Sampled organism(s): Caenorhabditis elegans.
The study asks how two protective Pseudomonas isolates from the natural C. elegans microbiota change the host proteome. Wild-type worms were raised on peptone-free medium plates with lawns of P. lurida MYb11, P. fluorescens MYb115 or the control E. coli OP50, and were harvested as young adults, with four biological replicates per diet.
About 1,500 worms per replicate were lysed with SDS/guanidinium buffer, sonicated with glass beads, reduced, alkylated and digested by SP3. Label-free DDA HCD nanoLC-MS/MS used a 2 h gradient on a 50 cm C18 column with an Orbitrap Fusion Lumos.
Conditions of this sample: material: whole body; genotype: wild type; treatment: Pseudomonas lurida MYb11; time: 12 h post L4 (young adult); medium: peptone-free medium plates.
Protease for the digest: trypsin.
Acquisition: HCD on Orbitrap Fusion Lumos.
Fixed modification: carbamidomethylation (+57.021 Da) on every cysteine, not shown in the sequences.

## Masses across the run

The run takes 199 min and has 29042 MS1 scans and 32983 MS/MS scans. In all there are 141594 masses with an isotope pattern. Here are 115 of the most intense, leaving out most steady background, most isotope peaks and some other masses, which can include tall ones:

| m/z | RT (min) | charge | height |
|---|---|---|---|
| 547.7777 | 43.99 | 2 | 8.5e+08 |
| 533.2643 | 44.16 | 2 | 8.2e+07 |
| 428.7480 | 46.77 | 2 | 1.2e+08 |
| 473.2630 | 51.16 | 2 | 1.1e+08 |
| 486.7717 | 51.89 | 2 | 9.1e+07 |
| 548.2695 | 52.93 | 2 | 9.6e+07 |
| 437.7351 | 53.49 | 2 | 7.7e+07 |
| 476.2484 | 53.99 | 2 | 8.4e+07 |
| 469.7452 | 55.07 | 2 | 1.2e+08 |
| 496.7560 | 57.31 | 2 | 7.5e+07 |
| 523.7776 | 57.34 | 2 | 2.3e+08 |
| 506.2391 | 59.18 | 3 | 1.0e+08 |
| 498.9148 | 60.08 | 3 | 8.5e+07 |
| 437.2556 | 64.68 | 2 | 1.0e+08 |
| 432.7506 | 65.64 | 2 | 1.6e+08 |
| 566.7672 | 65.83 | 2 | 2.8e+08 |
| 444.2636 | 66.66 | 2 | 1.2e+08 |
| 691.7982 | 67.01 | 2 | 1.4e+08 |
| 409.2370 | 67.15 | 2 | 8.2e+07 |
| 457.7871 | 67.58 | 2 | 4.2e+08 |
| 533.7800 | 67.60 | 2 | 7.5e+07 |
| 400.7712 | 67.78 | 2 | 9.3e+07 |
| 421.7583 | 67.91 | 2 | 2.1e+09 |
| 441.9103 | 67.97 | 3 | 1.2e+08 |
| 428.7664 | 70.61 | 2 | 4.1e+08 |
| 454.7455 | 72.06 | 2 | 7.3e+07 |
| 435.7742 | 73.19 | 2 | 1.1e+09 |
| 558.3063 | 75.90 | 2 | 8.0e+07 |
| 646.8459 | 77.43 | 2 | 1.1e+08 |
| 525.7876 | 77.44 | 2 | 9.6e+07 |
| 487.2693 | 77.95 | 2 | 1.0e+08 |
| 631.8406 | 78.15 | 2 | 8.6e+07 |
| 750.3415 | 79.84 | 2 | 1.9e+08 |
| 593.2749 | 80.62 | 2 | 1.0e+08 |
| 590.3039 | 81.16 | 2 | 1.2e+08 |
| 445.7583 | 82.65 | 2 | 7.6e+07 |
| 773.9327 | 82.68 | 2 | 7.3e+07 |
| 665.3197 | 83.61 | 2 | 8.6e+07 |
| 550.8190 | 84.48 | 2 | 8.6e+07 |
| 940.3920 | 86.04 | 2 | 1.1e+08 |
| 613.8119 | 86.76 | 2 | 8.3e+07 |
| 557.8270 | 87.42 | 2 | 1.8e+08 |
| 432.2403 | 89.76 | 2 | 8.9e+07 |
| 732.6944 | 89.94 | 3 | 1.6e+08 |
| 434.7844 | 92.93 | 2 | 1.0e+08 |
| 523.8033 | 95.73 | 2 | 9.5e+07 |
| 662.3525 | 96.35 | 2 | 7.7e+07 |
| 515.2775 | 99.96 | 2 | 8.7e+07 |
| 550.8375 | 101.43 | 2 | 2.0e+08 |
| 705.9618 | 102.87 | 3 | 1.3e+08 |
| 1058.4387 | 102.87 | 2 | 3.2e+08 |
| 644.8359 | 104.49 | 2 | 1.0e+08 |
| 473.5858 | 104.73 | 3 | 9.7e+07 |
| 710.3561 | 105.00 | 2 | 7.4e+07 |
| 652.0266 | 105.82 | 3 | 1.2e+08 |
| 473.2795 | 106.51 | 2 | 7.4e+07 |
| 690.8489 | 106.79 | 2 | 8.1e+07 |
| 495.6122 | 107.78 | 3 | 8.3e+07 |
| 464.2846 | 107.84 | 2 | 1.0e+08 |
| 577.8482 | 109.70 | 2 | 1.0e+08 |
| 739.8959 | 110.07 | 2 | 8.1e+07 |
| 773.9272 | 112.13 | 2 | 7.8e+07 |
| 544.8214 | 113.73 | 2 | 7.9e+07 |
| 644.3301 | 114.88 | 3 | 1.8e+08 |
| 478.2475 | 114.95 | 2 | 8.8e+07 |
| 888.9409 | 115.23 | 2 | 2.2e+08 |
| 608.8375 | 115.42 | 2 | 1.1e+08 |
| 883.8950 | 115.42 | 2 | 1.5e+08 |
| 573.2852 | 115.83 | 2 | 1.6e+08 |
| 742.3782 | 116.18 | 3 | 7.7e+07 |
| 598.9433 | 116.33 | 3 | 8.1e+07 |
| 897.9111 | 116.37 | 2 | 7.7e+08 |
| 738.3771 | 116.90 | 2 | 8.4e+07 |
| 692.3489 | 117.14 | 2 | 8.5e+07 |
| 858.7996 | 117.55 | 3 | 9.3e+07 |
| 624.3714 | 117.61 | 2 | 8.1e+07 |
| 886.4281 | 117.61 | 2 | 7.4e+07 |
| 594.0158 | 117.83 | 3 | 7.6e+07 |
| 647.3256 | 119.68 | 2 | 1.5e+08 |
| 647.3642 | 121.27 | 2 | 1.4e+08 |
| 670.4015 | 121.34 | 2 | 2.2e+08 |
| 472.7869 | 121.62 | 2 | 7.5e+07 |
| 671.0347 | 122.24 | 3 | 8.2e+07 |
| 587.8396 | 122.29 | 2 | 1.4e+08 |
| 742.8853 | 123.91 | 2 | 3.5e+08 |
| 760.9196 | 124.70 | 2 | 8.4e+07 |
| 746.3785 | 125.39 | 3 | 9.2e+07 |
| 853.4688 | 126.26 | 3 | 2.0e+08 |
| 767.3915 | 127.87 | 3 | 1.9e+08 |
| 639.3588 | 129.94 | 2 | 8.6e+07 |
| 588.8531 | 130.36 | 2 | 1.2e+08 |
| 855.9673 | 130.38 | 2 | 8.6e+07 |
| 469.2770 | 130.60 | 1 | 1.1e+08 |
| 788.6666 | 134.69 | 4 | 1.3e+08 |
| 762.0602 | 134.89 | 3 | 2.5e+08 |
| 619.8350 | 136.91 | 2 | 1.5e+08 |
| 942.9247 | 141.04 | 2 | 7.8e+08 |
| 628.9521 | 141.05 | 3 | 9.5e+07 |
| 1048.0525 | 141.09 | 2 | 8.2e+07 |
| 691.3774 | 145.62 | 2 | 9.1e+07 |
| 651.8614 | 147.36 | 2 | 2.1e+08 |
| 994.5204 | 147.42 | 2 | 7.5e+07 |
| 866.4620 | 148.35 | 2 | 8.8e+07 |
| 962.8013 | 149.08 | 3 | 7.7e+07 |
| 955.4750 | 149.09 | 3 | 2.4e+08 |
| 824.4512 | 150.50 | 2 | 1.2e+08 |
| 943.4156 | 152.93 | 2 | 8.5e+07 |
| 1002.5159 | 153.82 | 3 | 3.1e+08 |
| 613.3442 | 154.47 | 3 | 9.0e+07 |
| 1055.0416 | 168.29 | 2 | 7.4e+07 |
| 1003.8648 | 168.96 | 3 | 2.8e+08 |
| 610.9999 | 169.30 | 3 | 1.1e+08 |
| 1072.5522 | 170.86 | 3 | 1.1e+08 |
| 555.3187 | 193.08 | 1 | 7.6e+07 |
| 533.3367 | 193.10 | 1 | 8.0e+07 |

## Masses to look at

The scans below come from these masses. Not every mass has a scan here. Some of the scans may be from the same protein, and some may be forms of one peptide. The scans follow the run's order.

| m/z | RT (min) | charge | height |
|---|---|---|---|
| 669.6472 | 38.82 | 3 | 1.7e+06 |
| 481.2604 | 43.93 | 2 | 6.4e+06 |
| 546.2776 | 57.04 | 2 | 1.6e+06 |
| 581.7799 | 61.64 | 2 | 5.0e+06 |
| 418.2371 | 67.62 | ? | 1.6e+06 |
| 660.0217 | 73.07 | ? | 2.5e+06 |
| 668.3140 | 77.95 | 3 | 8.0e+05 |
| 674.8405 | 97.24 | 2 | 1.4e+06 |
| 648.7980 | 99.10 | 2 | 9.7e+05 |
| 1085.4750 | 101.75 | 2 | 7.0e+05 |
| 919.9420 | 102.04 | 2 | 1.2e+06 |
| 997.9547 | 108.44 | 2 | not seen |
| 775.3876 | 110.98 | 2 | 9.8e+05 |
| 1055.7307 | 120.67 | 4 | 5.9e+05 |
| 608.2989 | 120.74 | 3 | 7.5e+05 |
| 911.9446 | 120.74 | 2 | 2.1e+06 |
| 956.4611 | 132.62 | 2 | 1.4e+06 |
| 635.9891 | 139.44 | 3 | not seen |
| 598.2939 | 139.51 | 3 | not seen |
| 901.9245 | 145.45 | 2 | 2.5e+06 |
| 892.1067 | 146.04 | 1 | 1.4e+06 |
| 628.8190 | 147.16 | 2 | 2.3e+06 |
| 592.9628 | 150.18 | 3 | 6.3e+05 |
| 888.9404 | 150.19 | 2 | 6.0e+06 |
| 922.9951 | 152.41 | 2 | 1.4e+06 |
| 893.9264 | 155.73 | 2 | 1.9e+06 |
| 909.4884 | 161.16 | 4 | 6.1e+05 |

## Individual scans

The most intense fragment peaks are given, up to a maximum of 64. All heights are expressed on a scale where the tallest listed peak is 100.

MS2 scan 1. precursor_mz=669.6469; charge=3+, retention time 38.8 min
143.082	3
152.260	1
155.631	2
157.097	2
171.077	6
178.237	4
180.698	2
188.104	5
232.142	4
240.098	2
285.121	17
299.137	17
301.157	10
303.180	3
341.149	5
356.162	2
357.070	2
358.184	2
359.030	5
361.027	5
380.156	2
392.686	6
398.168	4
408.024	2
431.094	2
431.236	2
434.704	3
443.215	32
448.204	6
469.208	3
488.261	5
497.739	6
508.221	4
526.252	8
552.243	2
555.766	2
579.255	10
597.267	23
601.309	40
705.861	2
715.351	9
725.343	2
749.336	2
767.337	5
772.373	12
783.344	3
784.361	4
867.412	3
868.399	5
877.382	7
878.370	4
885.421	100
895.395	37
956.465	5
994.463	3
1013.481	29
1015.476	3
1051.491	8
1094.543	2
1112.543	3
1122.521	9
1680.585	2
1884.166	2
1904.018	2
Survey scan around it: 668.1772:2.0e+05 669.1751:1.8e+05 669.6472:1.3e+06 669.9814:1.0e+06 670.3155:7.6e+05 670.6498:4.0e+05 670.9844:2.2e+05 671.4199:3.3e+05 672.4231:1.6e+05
Best hit: no confident match

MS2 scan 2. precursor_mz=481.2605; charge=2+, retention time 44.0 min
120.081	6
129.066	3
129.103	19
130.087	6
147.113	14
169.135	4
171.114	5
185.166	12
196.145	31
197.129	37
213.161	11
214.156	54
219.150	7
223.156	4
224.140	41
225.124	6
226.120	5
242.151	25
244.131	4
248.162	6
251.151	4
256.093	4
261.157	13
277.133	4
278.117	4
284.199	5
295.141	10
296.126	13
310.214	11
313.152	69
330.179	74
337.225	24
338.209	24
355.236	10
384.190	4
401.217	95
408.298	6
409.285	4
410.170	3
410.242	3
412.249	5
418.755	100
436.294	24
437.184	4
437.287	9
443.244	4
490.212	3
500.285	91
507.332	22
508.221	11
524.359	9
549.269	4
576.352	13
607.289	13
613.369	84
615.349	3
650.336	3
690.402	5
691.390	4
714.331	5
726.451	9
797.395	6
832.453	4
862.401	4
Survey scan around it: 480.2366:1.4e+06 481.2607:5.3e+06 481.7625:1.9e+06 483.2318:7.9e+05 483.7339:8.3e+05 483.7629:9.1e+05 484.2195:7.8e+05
Best hit: QLLGIM[Oxidation]DR
How sure: 95%
From: Probable pre-mRNA-splicing factor ATP-dependent RNA helicase mog-5 (mog-5, Q09530)
Peak annotations:
120.081	6	none
129.066	3	none
129.103	19	none
130.087	6	none
147.113	14	none
169.135	4	none
171.114	5	none
185.166	12	none
196.145	31	none
197.129	37	none
213.161	11	none
214.156	54	a2
219.150	7	none
223.156	4	none
224.140	41	b2-H2O
225.124	6	b2-NH3
226.120	5	none
242.151	25	b2
244.131	4	none
248.162	6	none
251.151	4	none
256.093	4	none
261.157	13	none
277.133	4	none
278.117	4	none
284.199	5	int(LLG)
295.141	10	y5-H2O(2+)
296.126	13	none
310.214	11	none
313.152	69	none
330.179	74	none
337.225	24	b3-H2O
338.209	24	b3-NH3
355.236	10	b3
384.190	4	none
401.217	95	none
408.298	6	none
409.285	4	none
410.170	3	none
410.242	3	none
412.249	5	none
418.755	100	none
436.294	24	none
437.184	4	y3
437.287	9	none
443.244	4	none
490.212	3	none
500.285	91	none
507.332	22	b5-H2O
508.221	11	none
524.359	9	none
549.269	4	none
576.352	13	none
607.289	13	y5
613.369	84	none
615.349	3	none
650.336	3	none
690.402	5	none
691.390	4	none
714.331	5	none
726.451	9	none
797.395	6	none
832.453	4	none
862.401	4	none

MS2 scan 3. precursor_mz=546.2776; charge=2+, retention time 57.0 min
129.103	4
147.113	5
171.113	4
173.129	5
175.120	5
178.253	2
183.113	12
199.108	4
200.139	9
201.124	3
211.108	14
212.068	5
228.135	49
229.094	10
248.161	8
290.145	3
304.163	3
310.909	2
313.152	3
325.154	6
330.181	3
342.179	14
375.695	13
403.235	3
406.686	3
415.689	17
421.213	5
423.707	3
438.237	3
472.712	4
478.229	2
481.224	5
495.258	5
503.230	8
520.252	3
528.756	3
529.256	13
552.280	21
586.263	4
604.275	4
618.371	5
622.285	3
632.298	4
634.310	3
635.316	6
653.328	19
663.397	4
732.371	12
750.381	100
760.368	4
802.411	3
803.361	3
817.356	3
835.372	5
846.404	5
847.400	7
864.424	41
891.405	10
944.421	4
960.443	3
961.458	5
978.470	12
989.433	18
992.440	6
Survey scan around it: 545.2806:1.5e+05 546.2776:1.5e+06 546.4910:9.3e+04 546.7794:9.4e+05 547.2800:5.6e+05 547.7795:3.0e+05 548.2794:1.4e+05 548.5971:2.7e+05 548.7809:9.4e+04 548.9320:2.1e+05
Best hit: LNNPTGGW[Trp->Kynurenin]TK
How sure: 90%
From: Large ribosomal subunit protein uL30 (rpl-7, O01802)
Peak annotations:
129.103	4	y1-H2O
147.113	5	y1
171.113	4	int(PT-CO)
173.129	5	none
175.120	5	none
178.253	2	none
183.113	12	none
199.108	4	int(PT)
200.139	9	a2
201.124	3	none
211.108	14	b2-NH3
212.068	5	none
228.135	49	b2
229.094	10	int(NN)
248.161	8	y2
290.145	3	none
304.163	3	none
310.909	2	none
313.152	3	int(NPT)
325.154	6	b3-NH3
330.181	3	none
342.179	14	b3
375.695	13	y7(2+)
403.235	3	none
406.686	3	none
415.689	17	none
421.213	5	none
423.707	3	y8-H2O(2+)
438.237	3	y3
472.712	4	none
478.229	2	y4-NH3
481.224	5	y9-NH3(2+)
495.258	5	y4
503.230	8	int(PTGGW[Trp->Kynurenin])
520.252	3	none
528.756	3	none
529.256	13	none
552.280	21	y5
586.263	4	none
604.275	4	int(PTGGW[Trp->Kynurenin]T)
618.371	5	none
622.285	3	none
632.298	4	none
634.310	3	none
635.316	6	y6-H2O
653.328	19	y6
663.397	4	none
732.371	12	y7-H2O
750.381	100	y7
760.368	4	none
802.411	3	none
803.361	3	none
817.356	3	none
835.372	5	none
846.404	5	none
847.400	7	y8-NH3
864.424	41	y8
891.405	10	none
944.421	4	none
960.443	3	none
961.458	5	none
978.470	12	y9
989.433	18	none
992.440	6	none

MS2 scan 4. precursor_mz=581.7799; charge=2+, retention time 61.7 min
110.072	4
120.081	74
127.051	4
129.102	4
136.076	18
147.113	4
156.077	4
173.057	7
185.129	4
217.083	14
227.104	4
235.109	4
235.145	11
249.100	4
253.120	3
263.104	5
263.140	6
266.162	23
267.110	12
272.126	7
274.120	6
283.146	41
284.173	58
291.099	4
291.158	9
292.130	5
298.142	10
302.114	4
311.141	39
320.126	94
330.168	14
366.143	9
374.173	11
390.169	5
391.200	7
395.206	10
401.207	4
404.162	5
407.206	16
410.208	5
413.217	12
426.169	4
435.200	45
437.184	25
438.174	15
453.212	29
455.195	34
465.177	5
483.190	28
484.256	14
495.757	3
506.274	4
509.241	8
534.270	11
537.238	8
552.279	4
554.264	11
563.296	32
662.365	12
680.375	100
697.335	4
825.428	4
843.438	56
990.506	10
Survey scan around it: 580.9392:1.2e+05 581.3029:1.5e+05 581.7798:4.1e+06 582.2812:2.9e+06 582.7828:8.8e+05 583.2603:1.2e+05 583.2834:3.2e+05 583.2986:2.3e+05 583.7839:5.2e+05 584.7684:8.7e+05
Best hit: GDFYVPAEHK
How sure: 99%
From: Large ribosomal subunit protein uL30 (rpl-7, O01802)
Peak annotations:
110.072	4	Imm-H
120.081	74	Imm-F
127.051	4	none
129.102	4	y1-H2O
136.076	18	Imm-Y
147.113	4	y1
156.077	4	none
173.057	7	b2
185.129	4	none
217.083	14	none
227.104	4	none
235.109	4	int(DF-CO)
235.145	11	int(YV-CO)
249.100	4	int(EH-H2O)
253.120	3	none
263.104	5	int(DF)
263.140	6	int(YV)
266.162	23	y2-H2O
267.110	12	int(EH)
272.126	7	none
274.120	6	none
283.146	41	int(FY-CO)
284.173	58	y2
291.099	4	none
291.158	9	y5(2+)
292.130	5	a3
298.142	10	int(PAE)
302.114	4	b3-H2O
311.141	39	int(FY)
320.126	94	b3
330.168	14	none
366.143	9	none
374.173	11	none
390.169	5	none
391.200	7	none
395.206	10	y3-H2O
401.207	4	none
404.162	5	none
407.206	16	none
410.208	5	int(FYV)
413.217	12	y3
426.169	4	int(DFY)
435.200	45	int(PAEH)
437.184	25	none
438.174	15	none
453.212	29	none
455.195	34	a4
465.177	5	b4-H2O
483.190	28	b4
484.256	14	y4
495.757	3	y8(2+)
506.274	4	none
509.241	8	none
534.270	11	none
537.238	8	none
552.279	4	none
554.264	11	none
563.296	32	y5-H2O
662.365	12	y6-H2O
680.375	100	y6
697.335	4	none
825.428	4	y7-H2O
843.438	56	y7
990.506	10	y8

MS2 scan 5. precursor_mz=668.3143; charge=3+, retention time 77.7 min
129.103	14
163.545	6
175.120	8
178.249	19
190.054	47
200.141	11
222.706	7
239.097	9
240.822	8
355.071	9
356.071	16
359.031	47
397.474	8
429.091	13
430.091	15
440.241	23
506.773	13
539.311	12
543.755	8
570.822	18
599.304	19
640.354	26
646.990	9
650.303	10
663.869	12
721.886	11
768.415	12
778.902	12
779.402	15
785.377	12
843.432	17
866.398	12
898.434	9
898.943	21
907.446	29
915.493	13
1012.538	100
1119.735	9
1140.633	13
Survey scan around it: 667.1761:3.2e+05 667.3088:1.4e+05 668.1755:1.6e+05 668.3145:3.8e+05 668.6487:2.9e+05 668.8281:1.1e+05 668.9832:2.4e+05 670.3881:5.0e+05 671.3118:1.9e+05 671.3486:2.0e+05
Best hit: [Acetyl]-M[Oxidation]QEDDSVKPFQTVGAHR
How sure: 99%
From: Nucleoporin SEH1 (npp-18, O45933)
Peak annotations:
129.103	14	none
163.545	6	none
175.120	8	y1
178.249	19	none
190.054	47	b1
200.141	11	none
222.706	7	none
239.097	9	none
240.822	8	none
355.071	9	none
356.071	16	none
359.031	47	none
397.474	8	none
429.091	13	none
430.091	15	none
440.241	23	y4
506.773	13	y9(2+)
539.311	12	y5
543.755	8	none
570.822	18	y10(2+)
599.304	19	none
640.354	26	y6
646.990	9	parent-CH4SO(3+)
650.303	10	none
663.869	12	y12(2+)
721.886	11	none
768.415	12	y7
778.902	12	y14(2+)
779.402	15	y14(2+) isotope
785.377	12	none
843.432	17	y15(2+)
866.398	12	none
898.434	9	y16-H2O(2+)
898.943	21	y16-NH3(2+)
907.446	29	y16(2+)
915.493	13	y8
1012.538	100	y9
1119.735	9	none
1140.633	13	y10

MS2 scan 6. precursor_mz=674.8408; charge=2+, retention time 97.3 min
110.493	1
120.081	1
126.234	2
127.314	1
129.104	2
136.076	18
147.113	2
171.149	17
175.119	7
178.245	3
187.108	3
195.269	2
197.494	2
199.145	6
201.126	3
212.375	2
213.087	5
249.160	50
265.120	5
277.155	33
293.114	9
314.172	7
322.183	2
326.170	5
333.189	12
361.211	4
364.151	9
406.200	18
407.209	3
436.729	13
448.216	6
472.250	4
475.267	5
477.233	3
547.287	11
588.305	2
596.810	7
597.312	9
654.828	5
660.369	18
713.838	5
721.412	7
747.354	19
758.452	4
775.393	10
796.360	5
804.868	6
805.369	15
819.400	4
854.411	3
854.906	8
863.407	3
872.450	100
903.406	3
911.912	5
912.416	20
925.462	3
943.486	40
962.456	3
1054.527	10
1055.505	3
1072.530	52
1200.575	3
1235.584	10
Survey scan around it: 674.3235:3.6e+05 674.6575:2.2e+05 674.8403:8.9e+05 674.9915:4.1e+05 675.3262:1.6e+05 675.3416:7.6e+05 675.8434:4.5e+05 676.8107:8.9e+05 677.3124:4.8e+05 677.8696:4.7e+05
Best hit: IYEAPDIVDASR
How sure: 99%
From: Nucleoporin SEH1 (npp-18, O45933)
Peak annotations:
110.493	1	none
120.081	1	none
126.234	2	none
127.314	1	none
129.104	2	none
136.076	18	Imm-Y
147.113	2	none
171.149	17	none
175.119	7	y1
178.245	3	none
187.108	3	none
195.269	2	none
197.494	2	none
199.145	6	none
201.126	3	none
212.375	2	none
213.087	5	int(PD)
249.160	50	a2
265.120	5	int(YE-CO)
277.155	33	b2
293.114	9	int(YE)
314.172	7	none
322.183	2	none
326.170	5	int(PDI)
333.189	12	y3
361.211	4	none
364.151	9	int(YEA)
406.200	18	b3
407.209	3	none
436.729	13	y8(2+)
448.216	6	y4
472.250	4	y9(2+)
475.267	5	none
477.233	3	b4
547.287	11	y5
588.305	2	none
596.810	7	none
597.312	9	none
654.828	5	none
660.369	18	y6
713.838	5	none
721.412	7	none
747.354	19	none
758.452	4	none
775.393	10	y7
796.360	5	none
804.868	6	none
805.369	15	none
819.400	4	none
854.411	3	none
854.906	8	none
863.407	3	none
872.450	100	y8
903.406	3	none
911.912	5	none
912.416	20	none
925.462	3	none
943.486	40	y9
962.456	3	none
1054.527	10	y10-H2O
1055.505	3	y10-NH3
1072.530	52	y10
1200.575	3	none
1235.584	10	y11

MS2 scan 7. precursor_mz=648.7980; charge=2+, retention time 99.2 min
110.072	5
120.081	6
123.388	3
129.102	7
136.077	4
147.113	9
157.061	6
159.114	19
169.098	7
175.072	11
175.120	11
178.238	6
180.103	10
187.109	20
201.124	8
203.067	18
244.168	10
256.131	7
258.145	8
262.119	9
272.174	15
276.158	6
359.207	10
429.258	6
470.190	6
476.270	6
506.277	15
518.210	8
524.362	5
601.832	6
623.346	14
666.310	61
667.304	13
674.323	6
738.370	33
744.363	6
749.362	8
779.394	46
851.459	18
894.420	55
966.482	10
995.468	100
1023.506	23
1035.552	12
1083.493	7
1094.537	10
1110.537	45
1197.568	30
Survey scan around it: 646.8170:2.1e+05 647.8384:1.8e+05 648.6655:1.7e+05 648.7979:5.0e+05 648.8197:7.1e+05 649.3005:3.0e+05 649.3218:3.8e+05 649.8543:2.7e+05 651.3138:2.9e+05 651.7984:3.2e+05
Best hit: SDVTDICFSPR
How sure: 99%
From: Nucleoporin SEH1 (npp-18, O45933)
Peak annotations:
110.072	5	none
120.081	6	Imm-F
123.388	3	none
129.102	7	none
136.077	4	none
147.113	9	none
157.061	6	none
159.114	19	none
169.098	7	none
175.072	11	a2
175.120	11	y1
178.238	6	none
180.103	10	none
187.109	20	none
201.124	8	int(VT)
203.067	18	b2
244.168	10	none
256.131	7	none
258.145	8	none
262.119	9	none
272.174	15	y2
276.158	6	none
359.207	10	y3
429.258	6	none
470.190	6	none
476.270	6	none
506.277	15	y4
518.210	8	b5
524.362	5	none
601.832	6	none
623.346	14	none
666.310	61	y5
667.304	13	none
674.323	6	none
738.370	33	none
744.363	6	none
749.362	8	none
779.394	46	y6
851.459	18	none
894.420	55	y7
966.482	10	none
995.468	100	y8
1023.506	23	none
1035.552	12	none
1083.493	7	none
1094.537	10	y9
1110.537	45	none
1197.568	30	none
Apparently also in the isolation window: VSSGDIDFSIEK, charge 2, m/z 648.82; its peaks: y1 (147.113); b2 (187.109); y2 (276.158); y5 (623.346); y6 (738.370); y7 (851.459); y8 (966.482); y9 (1023.506); y10 (1110.537); y11 (1197.568)

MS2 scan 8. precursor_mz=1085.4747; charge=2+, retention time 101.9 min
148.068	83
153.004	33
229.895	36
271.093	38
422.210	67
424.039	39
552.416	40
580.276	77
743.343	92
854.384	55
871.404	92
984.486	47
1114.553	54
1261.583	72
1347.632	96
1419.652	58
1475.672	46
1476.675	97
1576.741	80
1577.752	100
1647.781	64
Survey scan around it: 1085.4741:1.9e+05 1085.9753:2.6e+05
Best hit: SSSCTATGASFEIQYGTGSMK
How sure: 90%
From: Aspartic protease 3 (asp-3, P55956)
Peak annotations:
148.068	83	none
153.004	33	none
229.895	36	none
271.093	38	none
422.210	67	y4
424.039	39	none
552.416	40	none
580.276	77	y6
743.343	92	y7
854.384	55	y8-NH3
871.404	92	y8
984.486	47	y9
1114.553	54	none
1261.583	72	none
1347.632	96	y12
1419.652	58	none
1475.672	46	none
1476.675	97	none
1576.741	80	y15
1577.752	100	y15 isotope
1647.781	64	y16

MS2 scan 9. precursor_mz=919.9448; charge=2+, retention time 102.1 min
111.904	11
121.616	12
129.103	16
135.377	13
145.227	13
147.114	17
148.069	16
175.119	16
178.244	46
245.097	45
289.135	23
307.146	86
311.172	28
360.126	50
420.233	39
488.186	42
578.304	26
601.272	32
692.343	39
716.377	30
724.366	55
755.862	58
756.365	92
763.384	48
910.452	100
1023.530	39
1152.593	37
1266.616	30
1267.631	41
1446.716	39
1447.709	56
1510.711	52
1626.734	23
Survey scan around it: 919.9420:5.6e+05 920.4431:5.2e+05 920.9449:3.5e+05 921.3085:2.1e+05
Best hit: ISQPM[Oxidation]DQIFANSAICK
How sure: 99%
From: Aspartic protease 3 (asp-3, P55956)
Peak annotations:
111.904	11	none
121.616	12	none
129.103	16	y1-H2O
135.377	13	none
145.227	13	none
147.114	17	y1
148.069	16	none
175.119	16	none
178.244	46	none
245.097	45	int(PM[Oxidation])
289.135	23	y2-H2O
307.146	86	y2
311.172	28	b3-H2O
360.126	50	int(PM[Oxidation]D)
420.233	39	y3
488.186	42	int(QPM[Oxidation]D)
578.304	26	y5
601.272	32	int(PM[Oxidation]DQI)
692.343	39	y6
716.377	30	none
724.366	55	none
755.862	58	y13(2+)
756.365	92	y13(2+) isotope
763.384	48	y7
910.452	100	y8
1023.530	39	y9
1152.593	37	none
1266.616	30	y11
1267.631	41	none
1446.716	39	y13-CH4SO
1447.709	56	y13-CH4SO isotope
1510.711	52	y13
1626.734	23	none

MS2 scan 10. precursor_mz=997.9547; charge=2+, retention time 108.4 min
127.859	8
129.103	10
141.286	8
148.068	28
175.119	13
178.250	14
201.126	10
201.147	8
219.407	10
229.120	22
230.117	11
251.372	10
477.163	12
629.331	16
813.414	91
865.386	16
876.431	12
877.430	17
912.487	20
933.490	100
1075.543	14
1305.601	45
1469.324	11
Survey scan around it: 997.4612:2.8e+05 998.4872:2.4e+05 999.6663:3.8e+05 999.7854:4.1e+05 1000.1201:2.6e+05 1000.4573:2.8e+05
Best hit: LSEM[Oxidation]NVDDYVPSPEEVR
How sure: 90%
From: Nucleoporin SEH1 (npp-18, O45933)
Peak annotations:
127.859	8	none
129.103	10	none
141.286	8	none
148.068	28	none
175.119	13	y1
178.250	14	none
201.126	10	b2
201.147	8	none
219.407	10	none
229.120	22	int(EV)
230.117	11	none
251.372	10	none
477.163	12	none
629.331	16	y5
813.414	91	y7
865.386	16	none
876.431	12	none
877.430	17	none
912.487	20	y8
933.490	100	none
1075.543	14	y9
1305.601	45	y11
1469.324	11	none

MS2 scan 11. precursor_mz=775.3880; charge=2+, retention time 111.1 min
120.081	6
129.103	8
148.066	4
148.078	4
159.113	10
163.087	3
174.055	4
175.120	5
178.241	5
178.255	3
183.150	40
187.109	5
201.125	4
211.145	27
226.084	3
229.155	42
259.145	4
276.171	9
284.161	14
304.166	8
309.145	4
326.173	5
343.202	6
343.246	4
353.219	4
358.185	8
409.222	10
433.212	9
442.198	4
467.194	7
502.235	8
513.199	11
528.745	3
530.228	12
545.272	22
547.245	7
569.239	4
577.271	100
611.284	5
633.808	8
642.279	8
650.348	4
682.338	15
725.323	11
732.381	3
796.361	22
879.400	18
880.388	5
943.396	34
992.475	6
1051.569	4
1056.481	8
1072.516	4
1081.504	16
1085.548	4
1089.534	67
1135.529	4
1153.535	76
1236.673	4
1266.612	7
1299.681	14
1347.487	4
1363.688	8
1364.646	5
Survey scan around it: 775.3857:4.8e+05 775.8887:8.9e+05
Best hit: SVPLPIM[Oxidation]ANSDFSR
How sure: 99%
From: Large ribosomal subunit protein uL4 (rpl-4, O02056)
Peak annotations:
120.081	6	Imm-F
129.103	8	none
148.066	4	none
148.078	4	none
159.113	10	a2
163.087	3	none
174.055	4	none
175.120	5	y1
178.241	5	none
178.255	3	none
183.150	40	int(PL-CO)
187.109	5	b2
201.125	4	none
211.145	27	int(PL)
226.084	3	none
229.155	42	none
259.145	4	none
276.171	9	none
284.161	14	b3
304.166	8	none
309.145	4	none
326.173	5	none
343.202	6	none
343.246	4	none
353.219	4	none
358.185	8	none
409.222	10	y3
433.212	9	none
442.198	4	none
467.194	7	none
502.235	8	none
513.199	11	none
528.745	3	y9(2+)
530.228	12	none
545.272	22	y10-CH4SO(2+)
547.245	7	none
569.239	4	none
577.271	100	y10(2+)
611.284	5	y5
633.808	8	y11(2+)
642.279	8	none
650.348	4	none
682.338	15	y12(2+)
725.323	11	y6
732.381	3	none
796.361	22	y7
879.400	18	y8-CH4SO
880.388	5	none
943.396	34	y8
992.475	6	none
1051.569	4	none
1056.481	8	y9
1072.516	4	none
1081.504	16	none
1085.548	4	none
1089.534	67	y10-CH4SO
1135.529	4	y10-H2O
1153.535	76	y10
1236.673	4	none
1266.612	7	y11
1299.681	14	y12-CH4SO
1347.487	4	none
1363.688	8	none
1364.646	5	none

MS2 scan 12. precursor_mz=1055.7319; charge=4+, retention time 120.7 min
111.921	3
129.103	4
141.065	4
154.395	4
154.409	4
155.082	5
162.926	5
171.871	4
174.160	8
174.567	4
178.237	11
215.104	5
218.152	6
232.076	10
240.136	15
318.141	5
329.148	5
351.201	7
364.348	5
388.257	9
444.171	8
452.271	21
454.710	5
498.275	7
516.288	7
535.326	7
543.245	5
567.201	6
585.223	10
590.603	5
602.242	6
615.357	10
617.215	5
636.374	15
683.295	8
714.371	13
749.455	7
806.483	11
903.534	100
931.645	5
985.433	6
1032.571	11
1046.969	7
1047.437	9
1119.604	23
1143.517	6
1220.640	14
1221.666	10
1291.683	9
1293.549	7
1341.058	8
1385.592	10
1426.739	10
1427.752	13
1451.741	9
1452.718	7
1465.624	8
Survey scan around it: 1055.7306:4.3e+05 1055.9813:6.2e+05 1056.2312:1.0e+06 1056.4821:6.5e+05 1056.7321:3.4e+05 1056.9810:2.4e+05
Best hit: GTVDNDVVCFGHDTTYCTDKNQGLACATSEPGITFVAAK
How sure: 90%
From: Aspartic protease 3 (asp-3, P55956)
Peak annotations:
111.921	3	none
129.103	4	y1-H2O
141.065	4	b2-H2O
154.395	4	none
154.409	4	none
155.082	5	int(PG)
162.926	5	none
171.871	4	none
174.160	8	none
174.567	4	none
178.237	11	none
215.104	5	int(VD)
218.152	6	y2
232.076	10	int(AC)
240.136	15	b3-H2O
318.141	5	none
329.148	5	int(VDN)
351.201	7	none
364.348	5	none
388.257	9	y4
444.171	8	int(VDND)
452.271	21	y9(2+)
454.710	5	none
498.275	7	none
516.288	7	int(PGITF)
535.326	7	y5
543.245	5	none
567.201	6	none
585.223	10	b6-NH3
590.603	5	none
602.242	6	b6
615.357	10	int(PGITFV)
617.215	5	none
636.374	15	y6
683.295	8	b7-H2O
714.371	13	none
749.455	7	y7
806.483	11	y8
903.534	100	y9
931.645	5	none
985.433	6	none
1032.571	11	y10
1046.969	7	none
1047.437	9	none
1119.604	23	y11
1143.517	6	none
1220.640	14	y12
1221.666	10	none
1291.683	9	y13
1293.549	7	none
1341.058	8	b24-NH3(2+)
1385.592	10	none
1426.739	10	none
1427.752	13	none
1451.741	9	y14
1452.718	7	none
1465.624	8	none

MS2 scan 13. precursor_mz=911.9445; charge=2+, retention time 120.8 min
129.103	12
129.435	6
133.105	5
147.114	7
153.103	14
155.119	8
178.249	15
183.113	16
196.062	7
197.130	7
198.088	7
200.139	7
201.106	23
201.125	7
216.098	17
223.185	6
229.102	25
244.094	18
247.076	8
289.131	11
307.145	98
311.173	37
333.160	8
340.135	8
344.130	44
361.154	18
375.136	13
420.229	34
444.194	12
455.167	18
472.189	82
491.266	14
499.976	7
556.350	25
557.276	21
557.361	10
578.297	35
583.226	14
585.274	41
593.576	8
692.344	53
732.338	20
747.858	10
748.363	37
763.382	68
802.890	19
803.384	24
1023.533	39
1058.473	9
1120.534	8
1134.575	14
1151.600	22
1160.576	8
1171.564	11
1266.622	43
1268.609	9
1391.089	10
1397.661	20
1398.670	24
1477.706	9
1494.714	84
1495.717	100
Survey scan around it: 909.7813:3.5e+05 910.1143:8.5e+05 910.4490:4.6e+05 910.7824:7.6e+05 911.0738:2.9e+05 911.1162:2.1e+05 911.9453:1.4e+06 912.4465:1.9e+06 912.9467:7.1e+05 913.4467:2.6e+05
Relative to scan 9, this peptide measures about 16.00 Da lighter. The peaks in common include scan 9's y1, y2, y3, y5, y6, y7, y9 and y11. Shifted by that mass, divided by the ion's charge: that scan's y13 to 1494.714, y13(2+) to 747.858.
Best hit: ISQPMDQIFANSAICK
How sure: 99%
From: Aspartic protease 3 (asp-3, P55956)
Peak annotations:
129.103	12	y1-H2O
129.435	6	none
133.105	5	none
147.114	7	y1
153.103	14	none
155.119	8	none
178.249	15	none
183.113	16	b2-H2O
196.062	7	none
197.130	7	none
198.088	7	int(SQ-H2O)
200.139	7	none
201.106	23	int(PM-CO)
201.125	7	b2
216.098	17	int(SQ)
223.185	6	none
229.102	25	int(PM)
244.094	18	int(DQ)
247.076	8	int(MD)
289.131	11	none
307.145	98	y2
311.173	37	b3-H2O
333.160	8	int(FAN)
340.135	8	none
344.130	44	int(PMD)
361.154	18	none
375.136	13	int(MDQ)
420.229	34	y3
444.194	12	int(SQPM)
455.167	18	none
472.189	82	int(QPMD)
491.266	14	y4
499.976	7	none
556.350	25	none
557.276	21	b5
557.361	10	none
578.297	35	y5
583.226	14	none
585.274	41	int(PMDQI)
593.576	8	none
692.344	53	y6
732.338	20	int(PMDQIF)
747.858	10	y13(2+)
748.363	37	none
763.382	68	y7
802.890	19	y14-H2O(2+)
803.384	24	y14-NH3(2+)
1023.533	39	y9
1058.473	9	none
1120.534	8	none
1134.575	14	y10-NH3
1151.600	22	y10
1160.576	8	none
1171.564	11	none
1266.622	43	y11
1268.609	9	none
1391.089	10	none
1397.661	20	y12
1398.670	24	y12 isotope
1477.706	9	none
1494.714	84	y13
1495.717	100	y13 isotope

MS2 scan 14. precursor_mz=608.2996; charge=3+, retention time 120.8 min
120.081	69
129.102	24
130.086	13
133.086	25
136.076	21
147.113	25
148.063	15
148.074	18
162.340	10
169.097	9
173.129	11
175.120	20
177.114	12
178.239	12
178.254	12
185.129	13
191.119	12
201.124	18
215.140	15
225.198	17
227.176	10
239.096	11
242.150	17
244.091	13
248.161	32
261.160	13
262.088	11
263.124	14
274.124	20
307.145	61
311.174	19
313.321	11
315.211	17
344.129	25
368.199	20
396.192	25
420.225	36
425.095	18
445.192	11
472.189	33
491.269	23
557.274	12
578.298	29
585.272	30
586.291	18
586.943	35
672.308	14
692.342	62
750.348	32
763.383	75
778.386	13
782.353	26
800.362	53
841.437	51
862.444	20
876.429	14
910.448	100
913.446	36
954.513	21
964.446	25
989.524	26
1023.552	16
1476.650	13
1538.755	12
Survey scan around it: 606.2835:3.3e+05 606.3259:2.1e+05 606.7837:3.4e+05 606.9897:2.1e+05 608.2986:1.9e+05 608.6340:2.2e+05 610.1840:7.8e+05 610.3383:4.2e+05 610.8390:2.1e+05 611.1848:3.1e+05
The same neutral mass as scan 13, in a different charge state and at about the same time. The peaks in common include scan 13's b5, y1, y2, y3, y4, y5, y6 and y7.
Best hit: ISQPMDQIFANSAICK
How sure: 99%
From: Aspartic protease 3 (asp-3, P55956)
Peak annotations:
120.081	69	Imm-F
129.102	24	y1-H2O
130.086	13	y1-NH3
133.086	25	none
136.076	21	none
147.113	25	y1
148.063	15	none
148.074	18	none
162.340	10	none
169.097	9	none
173.129	11	a2
175.120	20	none
177.114	12	none
178.239	12	none
178.254	12	none
185.129	13	int(AI)
191.119	12	none
201.124	18	b2
215.140	15	none
225.198	17	none
227.176	10	none
239.096	11	none
242.150	17	int(QI)
244.091	13	int(DQ)
248.161	32	none
261.160	13	int(IF)
262.088	11	none
263.124	14	none
274.124	20	int(IC)
307.145	61	y2
311.174	19	b3-H2O
313.321	11	none
315.211	17	none
344.129	25	int(PMD)
368.199	20	none
396.192	25	none
420.225	36	y3
425.095	18	none
445.192	11	none
472.189	33	int(QPMD)
491.269	23	y4
557.274	12	b5
578.298	29	y5
585.272	30	int(PMDQI)
586.291	18	none
586.943	35	none
672.308	14	b6
692.342	62	y6
750.348	32	none
763.383	75	y7
778.386	13	none
782.353	26	b7-H2O
800.362	53	b7
841.437	51	none
862.444	20	none
876.429	14	none
910.448	100	y8
913.446	36	b8
954.513	21	none
964.446	25	none
989.524	26	none
1023.552	16	none
1476.650	13	none
1538.755	12	none

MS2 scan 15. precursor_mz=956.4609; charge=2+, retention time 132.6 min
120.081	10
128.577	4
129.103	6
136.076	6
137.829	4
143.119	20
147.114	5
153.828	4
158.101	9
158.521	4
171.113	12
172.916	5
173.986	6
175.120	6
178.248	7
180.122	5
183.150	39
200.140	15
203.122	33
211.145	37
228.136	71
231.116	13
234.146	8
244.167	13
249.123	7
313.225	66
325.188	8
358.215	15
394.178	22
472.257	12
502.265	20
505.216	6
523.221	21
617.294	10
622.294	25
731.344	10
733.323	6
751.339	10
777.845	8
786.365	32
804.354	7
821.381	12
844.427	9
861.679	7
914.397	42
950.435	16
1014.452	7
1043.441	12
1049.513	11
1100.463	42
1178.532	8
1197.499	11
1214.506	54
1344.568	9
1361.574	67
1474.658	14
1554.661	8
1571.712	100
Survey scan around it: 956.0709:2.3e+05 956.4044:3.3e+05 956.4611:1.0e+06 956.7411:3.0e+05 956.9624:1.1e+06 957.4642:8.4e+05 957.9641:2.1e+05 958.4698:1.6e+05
Best hit: IGGIPLFNGEYEVECSK
How sure: 99%
From: Aspartic protease 3 (asp-3, P55956)
Peak annotations:
120.081	10	Imm-F
128.577	4	none
129.103	6	y1-H2O
136.076	6	Imm-Y
137.829	4	none
143.119	20	a2
147.114	5	y1
153.828	4	none
158.101	9	none
158.521	4	none
171.113	12	b2
172.916	5	none
173.986	6	none
175.120	6	none
178.248	7	none
180.122	5	none
183.150	39	int(IP-CO)
200.140	15	a3
203.122	33	none
211.145	37	int(IP)
228.136	71	b3
231.116	13	none
234.146	8	y2
244.167	13	none
249.123	7	none
313.225	66	none
325.188	8	int(GGIP)
358.215	15	int(PLF)
394.178	22	y3
472.257	12	int(PLFN)
502.265	20	none
505.216	6	none
523.221	21	y4
617.294	10	none
622.294	25	y5
731.344	10	none
733.323	6	y6-H2O
751.339	10	y6
777.845	8	y13-NH3(2+)
786.365	32	y13(2+)
804.354	7	none
821.381	12	none
844.427	9	none
861.679	7	none
914.397	42	y7
950.435	16	none
1014.452	7	none
1043.441	12	y8
1049.513	11	none
1100.463	42	y9
1178.532	8	none
1197.499	11	none
1214.506	54	y10
1344.568	9	none
1361.574	67	y11
1474.658	14	y12
1554.661	8	none
1571.712	100	y13

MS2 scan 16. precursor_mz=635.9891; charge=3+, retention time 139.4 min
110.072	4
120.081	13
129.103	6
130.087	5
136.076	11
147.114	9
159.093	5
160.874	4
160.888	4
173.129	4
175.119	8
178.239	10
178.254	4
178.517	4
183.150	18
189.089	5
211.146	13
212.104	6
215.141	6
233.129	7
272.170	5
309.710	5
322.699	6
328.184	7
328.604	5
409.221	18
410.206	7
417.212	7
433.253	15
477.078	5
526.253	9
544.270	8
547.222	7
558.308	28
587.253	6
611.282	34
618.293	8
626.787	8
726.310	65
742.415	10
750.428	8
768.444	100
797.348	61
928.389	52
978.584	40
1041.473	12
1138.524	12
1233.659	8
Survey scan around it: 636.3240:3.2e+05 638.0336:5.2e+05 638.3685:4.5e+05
Compared with scan 11, the neutral mass is about 356.18 Da heavier. The peaks in common include that scan's y1, y3 and y5.
Best hit: KGWSVPLPIMAN[Deamidated]SDFSR
How sure: 99%
From: Large ribosomal subunit protein uL4 (rpl-4, O02056)
Peak annotations:
110.072	4	none
120.081	13	Imm-F
129.103	6	none
130.087	5	none
136.076	11	none
147.114	9	none
159.093	5	Imm-W
160.874	4	none
160.888	4	none
173.129	4	none
175.119	8	y1
178.239	10	none
178.254	4	none
178.517	4	none
183.150	18	int(PL-CO)
189.089	5	none
211.146	13	int(PL)
212.104	6	none
215.141	6	none
233.129	7	none
272.170	5	none
309.710	5	none
322.699	6	none
328.184	7	b6(2+)
328.604	5	none
409.221	18	y3
410.206	7	none
417.212	7	none
433.253	15	b8(2+)
477.078	5	none
526.253	9	none
544.270	8	none
547.222	7	none
558.308	28	b5
587.253	6	none
611.282	34	y5
618.293	8	none
626.787	8	none
726.310	65	y6
742.415	10	none
750.428	8	b7-H2O
768.444	100	b7
797.348	61	y7
928.389	52	y8
978.584	40	b9
1041.473	12	y9
1138.524	12	y10
1233.659	8	none

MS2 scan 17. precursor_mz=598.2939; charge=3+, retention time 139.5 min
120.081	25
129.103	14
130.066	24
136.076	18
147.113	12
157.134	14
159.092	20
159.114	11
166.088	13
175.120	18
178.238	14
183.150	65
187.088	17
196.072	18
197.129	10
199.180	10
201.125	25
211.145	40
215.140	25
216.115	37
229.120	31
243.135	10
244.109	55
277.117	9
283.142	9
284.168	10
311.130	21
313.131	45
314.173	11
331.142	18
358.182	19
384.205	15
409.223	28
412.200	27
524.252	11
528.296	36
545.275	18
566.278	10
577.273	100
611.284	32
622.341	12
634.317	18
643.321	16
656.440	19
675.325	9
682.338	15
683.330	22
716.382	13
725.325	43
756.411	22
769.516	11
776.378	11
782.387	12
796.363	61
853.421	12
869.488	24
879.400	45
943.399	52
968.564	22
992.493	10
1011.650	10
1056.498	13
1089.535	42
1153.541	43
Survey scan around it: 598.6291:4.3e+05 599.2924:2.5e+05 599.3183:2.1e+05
Against scan 11, this peptide measures about 243.10 Da heavier. Recurring here: that scan's y3, y5, y6, y7, y8, y10, y10(2+) and y12(2+).
Best hit: GWSVPLPIM[Oxidation]ANSDFSR
How sure: 99%
From: Large ribosomal subunit protein uL4 (rpl-4, O02056)
Peak annotations:
120.081	25	Imm-F
129.103	14	none
130.066	24	none
136.076	18	none
147.113	12	none
157.134	14	none
159.092	20	Imm-W
159.114	11	none
166.088	13	none
175.120	18	y1
178.238	14	none
183.150	65	int(PL-CO)
187.088	17	none
196.072	18	none
197.129	10	int(VP)
199.180	10	none
201.125	25	none
211.145	40	int(PL)
215.140	25	none
216.115	37	a2
229.120	31	none
243.135	10	none
244.109	55	b2
277.117	9	none
283.142	9	none
284.168	10	none
311.130	21	none
313.131	45	b3-H2O
314.173	11	none
331.142	18	b3
358.182	19	int(PIM[Oxidation])
384.205	15	none
409.223	28	y3
412.200	27	b4-H2O
524.252	11	y4
528.296	36	none
545.275	18	y10-CH4SO(2+)
566.278	10	none
577.273	100	y10(2+)
611.284	32	y5
622.341	12	b6-H2O
634.317	18	none
643.321	16	none
656.440	19	none
675.325	9	none
682.338	15	y12(2+)
683.330	22	none
716.382	13	none
725.325	43	y6
756.411	22	none
769.516	11	none
776.378	11	none
782.387	12	none
796.363	61	y7
853.421	12	none
869.488	24	none
879.400	45	y8-CH4SO
943.399	52	y8
968.564	22	none
992.493	10	none
1011.650	10	none
1056.498	13	none
1089.535	42	y10-CH4SO
1153.541	43	y10

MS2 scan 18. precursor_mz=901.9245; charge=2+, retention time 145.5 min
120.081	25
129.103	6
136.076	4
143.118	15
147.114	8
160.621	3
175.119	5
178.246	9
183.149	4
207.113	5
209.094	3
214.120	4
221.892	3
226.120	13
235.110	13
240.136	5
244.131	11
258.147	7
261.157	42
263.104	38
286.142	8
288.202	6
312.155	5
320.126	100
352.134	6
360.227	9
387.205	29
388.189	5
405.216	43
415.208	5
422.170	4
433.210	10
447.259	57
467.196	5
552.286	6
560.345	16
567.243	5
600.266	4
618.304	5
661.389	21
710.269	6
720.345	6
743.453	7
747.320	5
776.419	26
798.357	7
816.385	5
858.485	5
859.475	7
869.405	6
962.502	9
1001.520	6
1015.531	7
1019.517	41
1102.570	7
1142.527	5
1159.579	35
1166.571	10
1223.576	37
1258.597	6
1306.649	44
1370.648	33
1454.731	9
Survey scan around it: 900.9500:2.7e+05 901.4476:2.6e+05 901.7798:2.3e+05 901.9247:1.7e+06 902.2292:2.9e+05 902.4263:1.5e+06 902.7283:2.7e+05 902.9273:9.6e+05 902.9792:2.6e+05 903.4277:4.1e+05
Best hit: FDGIFGM[Oxidation]GWDTISVNK
How sure: 99%
From: Aspartic protease 3 (asp-3, P55956)
Peak annotations:
120.081	25	Imm-F
129.103	6	y1-H2O
136.076	4	none
143.118	15	none
147.114	8	y1
160.621	3	none
175.119	5	none
178.246	9	none
183.149	4	none
207.113	5	none
209.094	3	none
214.120	4	int(VN)
221.892	3	none
226.120	13	none
235.110	13	a2
240.136	5	none
244.131	11	y2-NH3
258.147	7	none
261.157	42	y2
263.104	38	b2
286.142	8	int(DGI)
288.202	6	none
312.155	5	none
320.126	100	b3
352.134	6	int(FGM[Oxidation])
360.227	9	y3
387.205	29	none
388.189	5	none
405.216	43	a4
415.208	5	none
422.170	4	none
433.210	10	b4
447.259	57	y4
467.196	5	none
552.286	6	none
560.345	16	y5
567.243	5	none
600.266	4	none
618.304	5	none
661.389	21	y6
710.269	6	none
720.345	6	none
743.453	7	none
747.320	5	none
776.419	26	y7
798.357	7	none
816.385	5	none
858.485	5	none
859.475	7	none
869.405	6	none
962.502	9	y8
1001.520	6	y9-H2O
1015.531	7	none
1019.517	41	y9
1102.570	7	none
1142.527	5	none
1159.579	35	y11-CH4SO
1166.571	10	none
1223.576	37	y11
1258.597	6	none
1306.649	44	y12-CH4SO
1370.648	33	y12
1454.731	9	none

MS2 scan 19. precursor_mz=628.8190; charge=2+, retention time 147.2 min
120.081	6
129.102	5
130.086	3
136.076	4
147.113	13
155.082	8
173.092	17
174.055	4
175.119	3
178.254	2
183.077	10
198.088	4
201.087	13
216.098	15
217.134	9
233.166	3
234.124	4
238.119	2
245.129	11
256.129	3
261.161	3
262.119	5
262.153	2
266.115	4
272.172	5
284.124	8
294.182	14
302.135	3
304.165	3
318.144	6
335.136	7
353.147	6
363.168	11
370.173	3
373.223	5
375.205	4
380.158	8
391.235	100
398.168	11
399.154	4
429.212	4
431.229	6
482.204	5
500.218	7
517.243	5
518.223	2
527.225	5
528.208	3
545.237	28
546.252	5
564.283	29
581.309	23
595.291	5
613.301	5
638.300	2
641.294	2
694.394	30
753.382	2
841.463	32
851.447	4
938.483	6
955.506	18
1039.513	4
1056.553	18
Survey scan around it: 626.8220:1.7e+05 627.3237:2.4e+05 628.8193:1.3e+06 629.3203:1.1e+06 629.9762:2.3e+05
Best hit: EATNFLW[Trp->Kynurenin]PFK
How sure: 90%
From: Large ribosomal subunit protein uL30 (rpl-7, O01802)
Peak annotations:
120.081	6	Imm-F
129.102	5	y1-H2O
130.086	3	y1-NH3
136.076	4	none
147.113	13	y1
155.082	8	none
173.092	17	a2
174.055	4	none
175.119	3	none
178.254	2	none
183.077	10	b2-H2O
198.088	4	int(TN-H2O)
201.087	13	b2
216.098	15	int(TN)
217.134	9	int(PF-CO)
233.166	3	int(FL-CO)
234.124	4	int(NF-CO)
238.119	2	none
245.129	11	int(PF)
256.129	3	none
261.161	3	int(FL)
262.119	5	int(NF)
262.153	2	none
266.115	4	none
272.172	5	none
284.124	8	b3-H2O
294.182	14	y2
302.135	3	b3
304.165	3	int(LW[Trp->Kynurenin])
318.144	6	none
335.136	7	none
353.147	6	none
363.168	11	int(TNF)
370.173	3	none
373.223	5	y3-H2O
375.205	4	int(NFL)
380.158	8	none
391.235	100	y3
398.168	11	b4-H2O
399.154	4	b4-NH3
429.212	4	none
431.229	6	none
482.204	5	none
500.218	7	none
517.243	5	none
518.223	2	none
527.225	5	none
528.208	3	none
545.237	28	b5-H2O
546.252	5	none
564.283	29	y4-NH3
581.309	23	y4
595.291	5	none
613.301	5	none
638.300	2	none
641.294	2	none
694.394	30	y5
753.382	2	none
841.463	32	y6
851.447	4	none
938.483	6	y7-NH3
955.506	18	y7
1039.513	4	none
1056.553	18	y8

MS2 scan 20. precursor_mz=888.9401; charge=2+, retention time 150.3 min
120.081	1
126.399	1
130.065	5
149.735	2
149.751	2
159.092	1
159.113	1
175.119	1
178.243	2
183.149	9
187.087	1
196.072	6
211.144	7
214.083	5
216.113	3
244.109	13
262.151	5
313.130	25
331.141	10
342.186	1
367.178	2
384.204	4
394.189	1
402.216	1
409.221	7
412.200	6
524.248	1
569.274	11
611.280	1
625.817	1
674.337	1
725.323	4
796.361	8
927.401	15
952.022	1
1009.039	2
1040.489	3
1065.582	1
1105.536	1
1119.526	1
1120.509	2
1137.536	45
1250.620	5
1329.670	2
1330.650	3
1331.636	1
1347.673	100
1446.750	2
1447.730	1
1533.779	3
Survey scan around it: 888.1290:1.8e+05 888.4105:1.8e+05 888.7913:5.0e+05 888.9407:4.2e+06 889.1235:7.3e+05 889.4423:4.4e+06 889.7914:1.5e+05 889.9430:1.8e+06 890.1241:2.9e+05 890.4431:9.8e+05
Against scan 17, this peptide measures about 15.99 Da lighter. Shared peaks include scan 17's b2, b3, y1, y3, y4, y5, y6 and y7. Moved by the same mass, divided by the ion's charge: scan 17's y8 to 927.401, y10 to 1137.536, y10(2+) to 569.274, y12(2+) to 674.337.
Best hit: GWSVPLPIMANSDFSR
How sure: 99%
From: Large ribosomal subunit protein uL4 (rpl-4, O02056)
Peak annotations:
120.081	1	Imm-F
126.399	1	none
130.065	5	none
149.735	2	none
149.751	2	none
159.092	1	Imm-W
159.113	1	none
175.119	1	y1
178.243	2	none
183.149	9	int(PL-CO)
187.087	1	none
196.072	6	none
211.144	7	int(PL)
214.083	5	none
216.113	3	a2
244.109	13	b2
262.151	5	y2
313.130	25	b3-H2O
331.141	10	b3
342.186	1	int(PIM)
367.178	2	none
384.204	4	none
394.189	1	none
402.216	1	none
409.221	7	y3
412.200	6	b4-H2O
524.248	1	y4
569.274	11	y10(2+)
611.280	1	y5
625.817	1	y11(2+)
674.337	1	y12(2+)
725.323	4	y6
796.361	8	y7
927.401	15	y8
952.022	1	none
1009.039	2	none
1040.489	3	y9
1065.582	1	none
1105.536	1	none
1119.526	1	y10-H2O
1120.509	2	y10-NH3
1137.536	45	y10
1250.620	5	y11
1329.670	2	y12-H2O
1330.650	3	y12-NH3
1331.636	1	none
1347.673	100	y12
1446.750	2	y13
1447.730	1	none
1533.779	3	y14

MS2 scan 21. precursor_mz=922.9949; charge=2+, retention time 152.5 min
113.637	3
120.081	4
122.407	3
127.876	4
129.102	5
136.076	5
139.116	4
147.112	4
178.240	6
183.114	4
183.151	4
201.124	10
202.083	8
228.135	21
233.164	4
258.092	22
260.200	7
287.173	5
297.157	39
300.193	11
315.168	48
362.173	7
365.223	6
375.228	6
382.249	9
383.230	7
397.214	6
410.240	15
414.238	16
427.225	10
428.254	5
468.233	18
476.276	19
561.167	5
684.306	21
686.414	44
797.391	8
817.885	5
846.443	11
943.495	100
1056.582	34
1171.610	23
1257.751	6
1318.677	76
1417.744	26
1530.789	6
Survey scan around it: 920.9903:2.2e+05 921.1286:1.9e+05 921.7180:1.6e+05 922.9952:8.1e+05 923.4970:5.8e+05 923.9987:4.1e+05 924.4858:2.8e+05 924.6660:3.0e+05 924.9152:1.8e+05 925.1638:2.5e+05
Best hit: INSLVFDLPCPITDLK
How sure: 99%
From: Nucleoporin SEH1 (npp-18, O45933)
Peak annotations:
113.637	3	none
120.081	4	Imm-F
122.407	3	none
127.876	4	none
129.102	5	y1-H2O
136.076	5	none
139.116	4	none
147.112	4	y1
178.240	6	none
183.114	4	int(SL-H2O)
183.151	4	none
201.124	10	int(SL)
202.083	8	int(NS)
228.135	21	b2
233.164	4	none
258.092	22	int(PC)
260.200	7	y2
287.173	5	a3
297.157	39	b3-H2O
300.193	11	int(SLV)
315.168	48	b3
362.173	7	int(VFD)
365.223	6	none
375.228	6	y3
382.249	9	none
383.230	7	none
397.214	6	none
410.240	15	b4-H2O
414.238	16	int(NSLV)
427.225	10	none
428.254	5	b4
468.233	18	int(LPCP)
476.276	19	y4
561.167	5	none
684.306	21	int(PCPITD)
686.414	44	y6
797.391	8	none
817.885	5	none
846.443	11	y7
943.495	100	y8
1056.582	34	y9
1171.610	23	y10
1257.751	6	none
1318.677	76	y11
1417.744	26	y12
1530.789	6	none

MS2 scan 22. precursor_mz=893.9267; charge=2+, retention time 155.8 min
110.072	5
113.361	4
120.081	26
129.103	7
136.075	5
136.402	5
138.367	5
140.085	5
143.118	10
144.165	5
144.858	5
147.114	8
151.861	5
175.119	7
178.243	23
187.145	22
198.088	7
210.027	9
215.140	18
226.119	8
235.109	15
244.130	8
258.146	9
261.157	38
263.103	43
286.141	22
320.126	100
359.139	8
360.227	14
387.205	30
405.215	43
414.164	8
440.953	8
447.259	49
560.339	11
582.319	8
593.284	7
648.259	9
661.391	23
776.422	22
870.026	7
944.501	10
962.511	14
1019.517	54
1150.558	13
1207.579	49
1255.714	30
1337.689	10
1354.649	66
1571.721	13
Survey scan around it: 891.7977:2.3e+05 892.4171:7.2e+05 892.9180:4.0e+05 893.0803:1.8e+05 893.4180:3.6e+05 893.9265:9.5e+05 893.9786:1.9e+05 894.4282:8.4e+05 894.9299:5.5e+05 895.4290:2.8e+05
Compared with scan 18, the neutral mass is about 16.00 Da lighter. Shared peaks include scan 18's y2, y3, y4, y5, y6, y7, y8 and y9. Moved by the same mass: scan 18's y11 to 1207.579, y12 to 1354.649.
Best hit: FDGIFGMGWDTISVNK
How sure: 99%
From: Aspartic protease 3 (asp-3, P55956)
Peak annotations:
110.072	5	none
113.361	4	none
120.081	26	Imm-F
129.103	7	y1-H2O
136.075	5	none
136.402	5	none
138.367	5	none
140.085	5	none
143.118	10	none
144.165	5	none
144.858	5	none
147.114	8	y1
151.861	5	none
175.119	7	none
178.243	23	none
187.145	22	int(TI-CO)
198.088	7	none
210.027	9	none
215.140	18	int(TI)
226.119	8	none
235.109	15	a2
244.130	8	y2-NH3
258.146	9	none
261.157	38	y2
263.103	43	b2
286.141	22	int(DGI)
320.126	100	b3
359.139	8	int(GWD)
360.227	14	y3
387.205	30	none
405.215	43	none
414.164	8	none
440.953	8	none
447.259	49	y4
560.339	11	y5
582.319	8	none
593.284	7	none
648.259	9	none
661.391	23	y6
776.422	22	y7
870.026	7	none
944.501	10	y8-H2O
962.511	14	y8
1019.517	54	y9
1150.558	13	y10
1207.579	49	y11
1255.714	30	none
1337.689	10	none
1354.649	66	y12
1571.721	13	none

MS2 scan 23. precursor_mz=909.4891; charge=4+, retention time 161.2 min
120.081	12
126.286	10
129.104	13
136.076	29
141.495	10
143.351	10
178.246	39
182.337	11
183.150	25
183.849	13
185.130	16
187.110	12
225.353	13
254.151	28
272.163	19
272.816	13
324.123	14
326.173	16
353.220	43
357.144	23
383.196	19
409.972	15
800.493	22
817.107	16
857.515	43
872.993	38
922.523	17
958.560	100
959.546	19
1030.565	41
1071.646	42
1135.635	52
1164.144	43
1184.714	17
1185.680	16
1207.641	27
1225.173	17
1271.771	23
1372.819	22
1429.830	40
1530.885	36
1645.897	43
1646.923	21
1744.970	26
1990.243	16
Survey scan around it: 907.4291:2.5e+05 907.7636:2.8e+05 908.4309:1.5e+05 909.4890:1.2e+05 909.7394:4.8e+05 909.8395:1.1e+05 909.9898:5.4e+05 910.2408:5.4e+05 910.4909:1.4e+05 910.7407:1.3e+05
Best hit: LASVVIDGTTYTSGPIDSIVDTGTSLLTGPTDVIKK
How sure: 90%
From: Aspartic protease 3 (asp-3, P55956)
Peak annotations:
120.081	12	none
126.286	10	none
129.104	13	y1-H2O
136.076	29	Imm-Y
141.495	10	none
143.351	10	none
178.246	39	none
182.337	11	none
183.150	25	none
183.849	13	none
185.130	16	b2
187.110	12	int(SV)
225.353	13	none
254.151	28	b3-H2O
272.163	19	b3
272.816	13	none
324.123	14	none
326.173	16	int(PID)
353.220	43	b4-H2O
357.144	23	none
383.196	19	int(GPID)
409.972	15	none
800.493	22	y7
817.107	16	none
857.515	43	y8
872.993	38	y17(2+)
922.523	17	none
958.560	100	y9
959.546	19	none
1030.565	41	y20(2+)
1071.646	42	y10
1135.635	52	y22(2+)
1164.144	43	y23(2+)
1184.714	17	none
1185.680	16	none
1207.641	27	none
1225.173	17	none
1271.771	23	y12
1372.819	22	y13
1429.830	40	y14
1530.885	36	y15
1645.897	43	y16
1646.923	21	none
1744.970	26	y17
1990.243	16	none

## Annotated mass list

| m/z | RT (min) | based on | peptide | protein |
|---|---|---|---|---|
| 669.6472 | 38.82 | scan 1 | not assigned | - |
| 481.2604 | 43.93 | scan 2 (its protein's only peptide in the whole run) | QLLGIM[Oxidation]DR | mog-5 (rests on one peptide) |
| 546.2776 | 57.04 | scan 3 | LNNPTGGW[Trp->Kynurenin]TK | rpl-7 |
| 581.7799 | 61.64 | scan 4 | GDFYVPAEHK | rpl-7 |
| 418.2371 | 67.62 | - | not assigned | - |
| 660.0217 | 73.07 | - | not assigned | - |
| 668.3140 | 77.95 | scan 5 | [Acetyl]-M[Oxidation]QEDDSVKPFQTVGAHR | npp-18 |
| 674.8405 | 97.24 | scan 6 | IYEAPDIVDASR | npp-18 |
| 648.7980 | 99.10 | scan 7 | SDVTDICFSPR | npp-18 |
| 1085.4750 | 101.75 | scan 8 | SSSCTATGASFEIQYGTGSMK | asp-3 |
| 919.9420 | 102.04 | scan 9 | ISQPM[Oxidation]DQIFANSAICK | asp-3 |
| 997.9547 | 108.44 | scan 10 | LSEM[Oxidation]NVDDYVPSPEEVR | npp-18 |
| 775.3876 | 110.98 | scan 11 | SVPLPIM[Oxidation]ANSDFSR | rpl-4 |
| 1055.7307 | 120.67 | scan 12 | GTVDNDVVCFGHDTTYCTDKNQGLACATSEPGITFVAAK | asp-3 |
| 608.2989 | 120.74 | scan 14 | ISQPMDQIFANSAICK | asp-3 |
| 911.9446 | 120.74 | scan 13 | ISQPMDQIFANSAICK | asp-3 |
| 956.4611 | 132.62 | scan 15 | IGGIPLFNGEYEVECSK | asp-3 |
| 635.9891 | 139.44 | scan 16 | KGWSVPLPIMAN[Deamidated]SDFSR | rpl-4 |
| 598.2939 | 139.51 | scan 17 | GWSVPLPIM[Oxidation]ANSDFSR | rpl-4 |
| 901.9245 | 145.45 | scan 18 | FDGIFGM[Oxidation]GWDTISVNK | asp-3 |
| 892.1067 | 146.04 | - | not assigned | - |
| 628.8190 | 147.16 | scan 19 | EATNFLW[Trp->Kynurenin]PFK | rpl-7 |
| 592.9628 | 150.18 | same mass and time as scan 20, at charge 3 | GWSVPLPIMANSDFSR | rpl-4 |
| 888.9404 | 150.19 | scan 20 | GWSVPLPIMANSDFSR | rpl-4 |
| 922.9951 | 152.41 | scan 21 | INSLVFDLPCPITDLK | npp-18 |
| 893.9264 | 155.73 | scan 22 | FDGIFGMGWDTISVNK | asp-3 |
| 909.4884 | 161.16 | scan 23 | LASVVIDGTTYTSGPIDSIVDTGTSLLTGPTDVIKK | asp-3 |

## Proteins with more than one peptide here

- Scans 3, 4 and 19: 3 peptides of Large ribosomal subunit protein uL30 (rpl-7, O01802). These scans cover residues 75-84 and 199-218 of its 244 residues.
- Scans 5, 6, 7, 10 and 21: 5 peptides of Nucleoporin SEH1 (npp-18, O45933). These scans cover residues 1-17, 120-130, 147-158, 217-232 and 327-343 of its 363 residues.
- Scans 8, 9, 12, 13, 14, 15, 18, 22 and 23: 6 peptides of Aspartic protease 3 (asp-3, P55956). These scans cover residues 118-209, 259-294 and 299-315 of its 398 residues.
- Scans 11, 16, 17 and 20: 3 peptides of Large ribosomal subunit protein uL4 (rpl-4, O02056). These scans cover residues 275-291 of its 345 residues.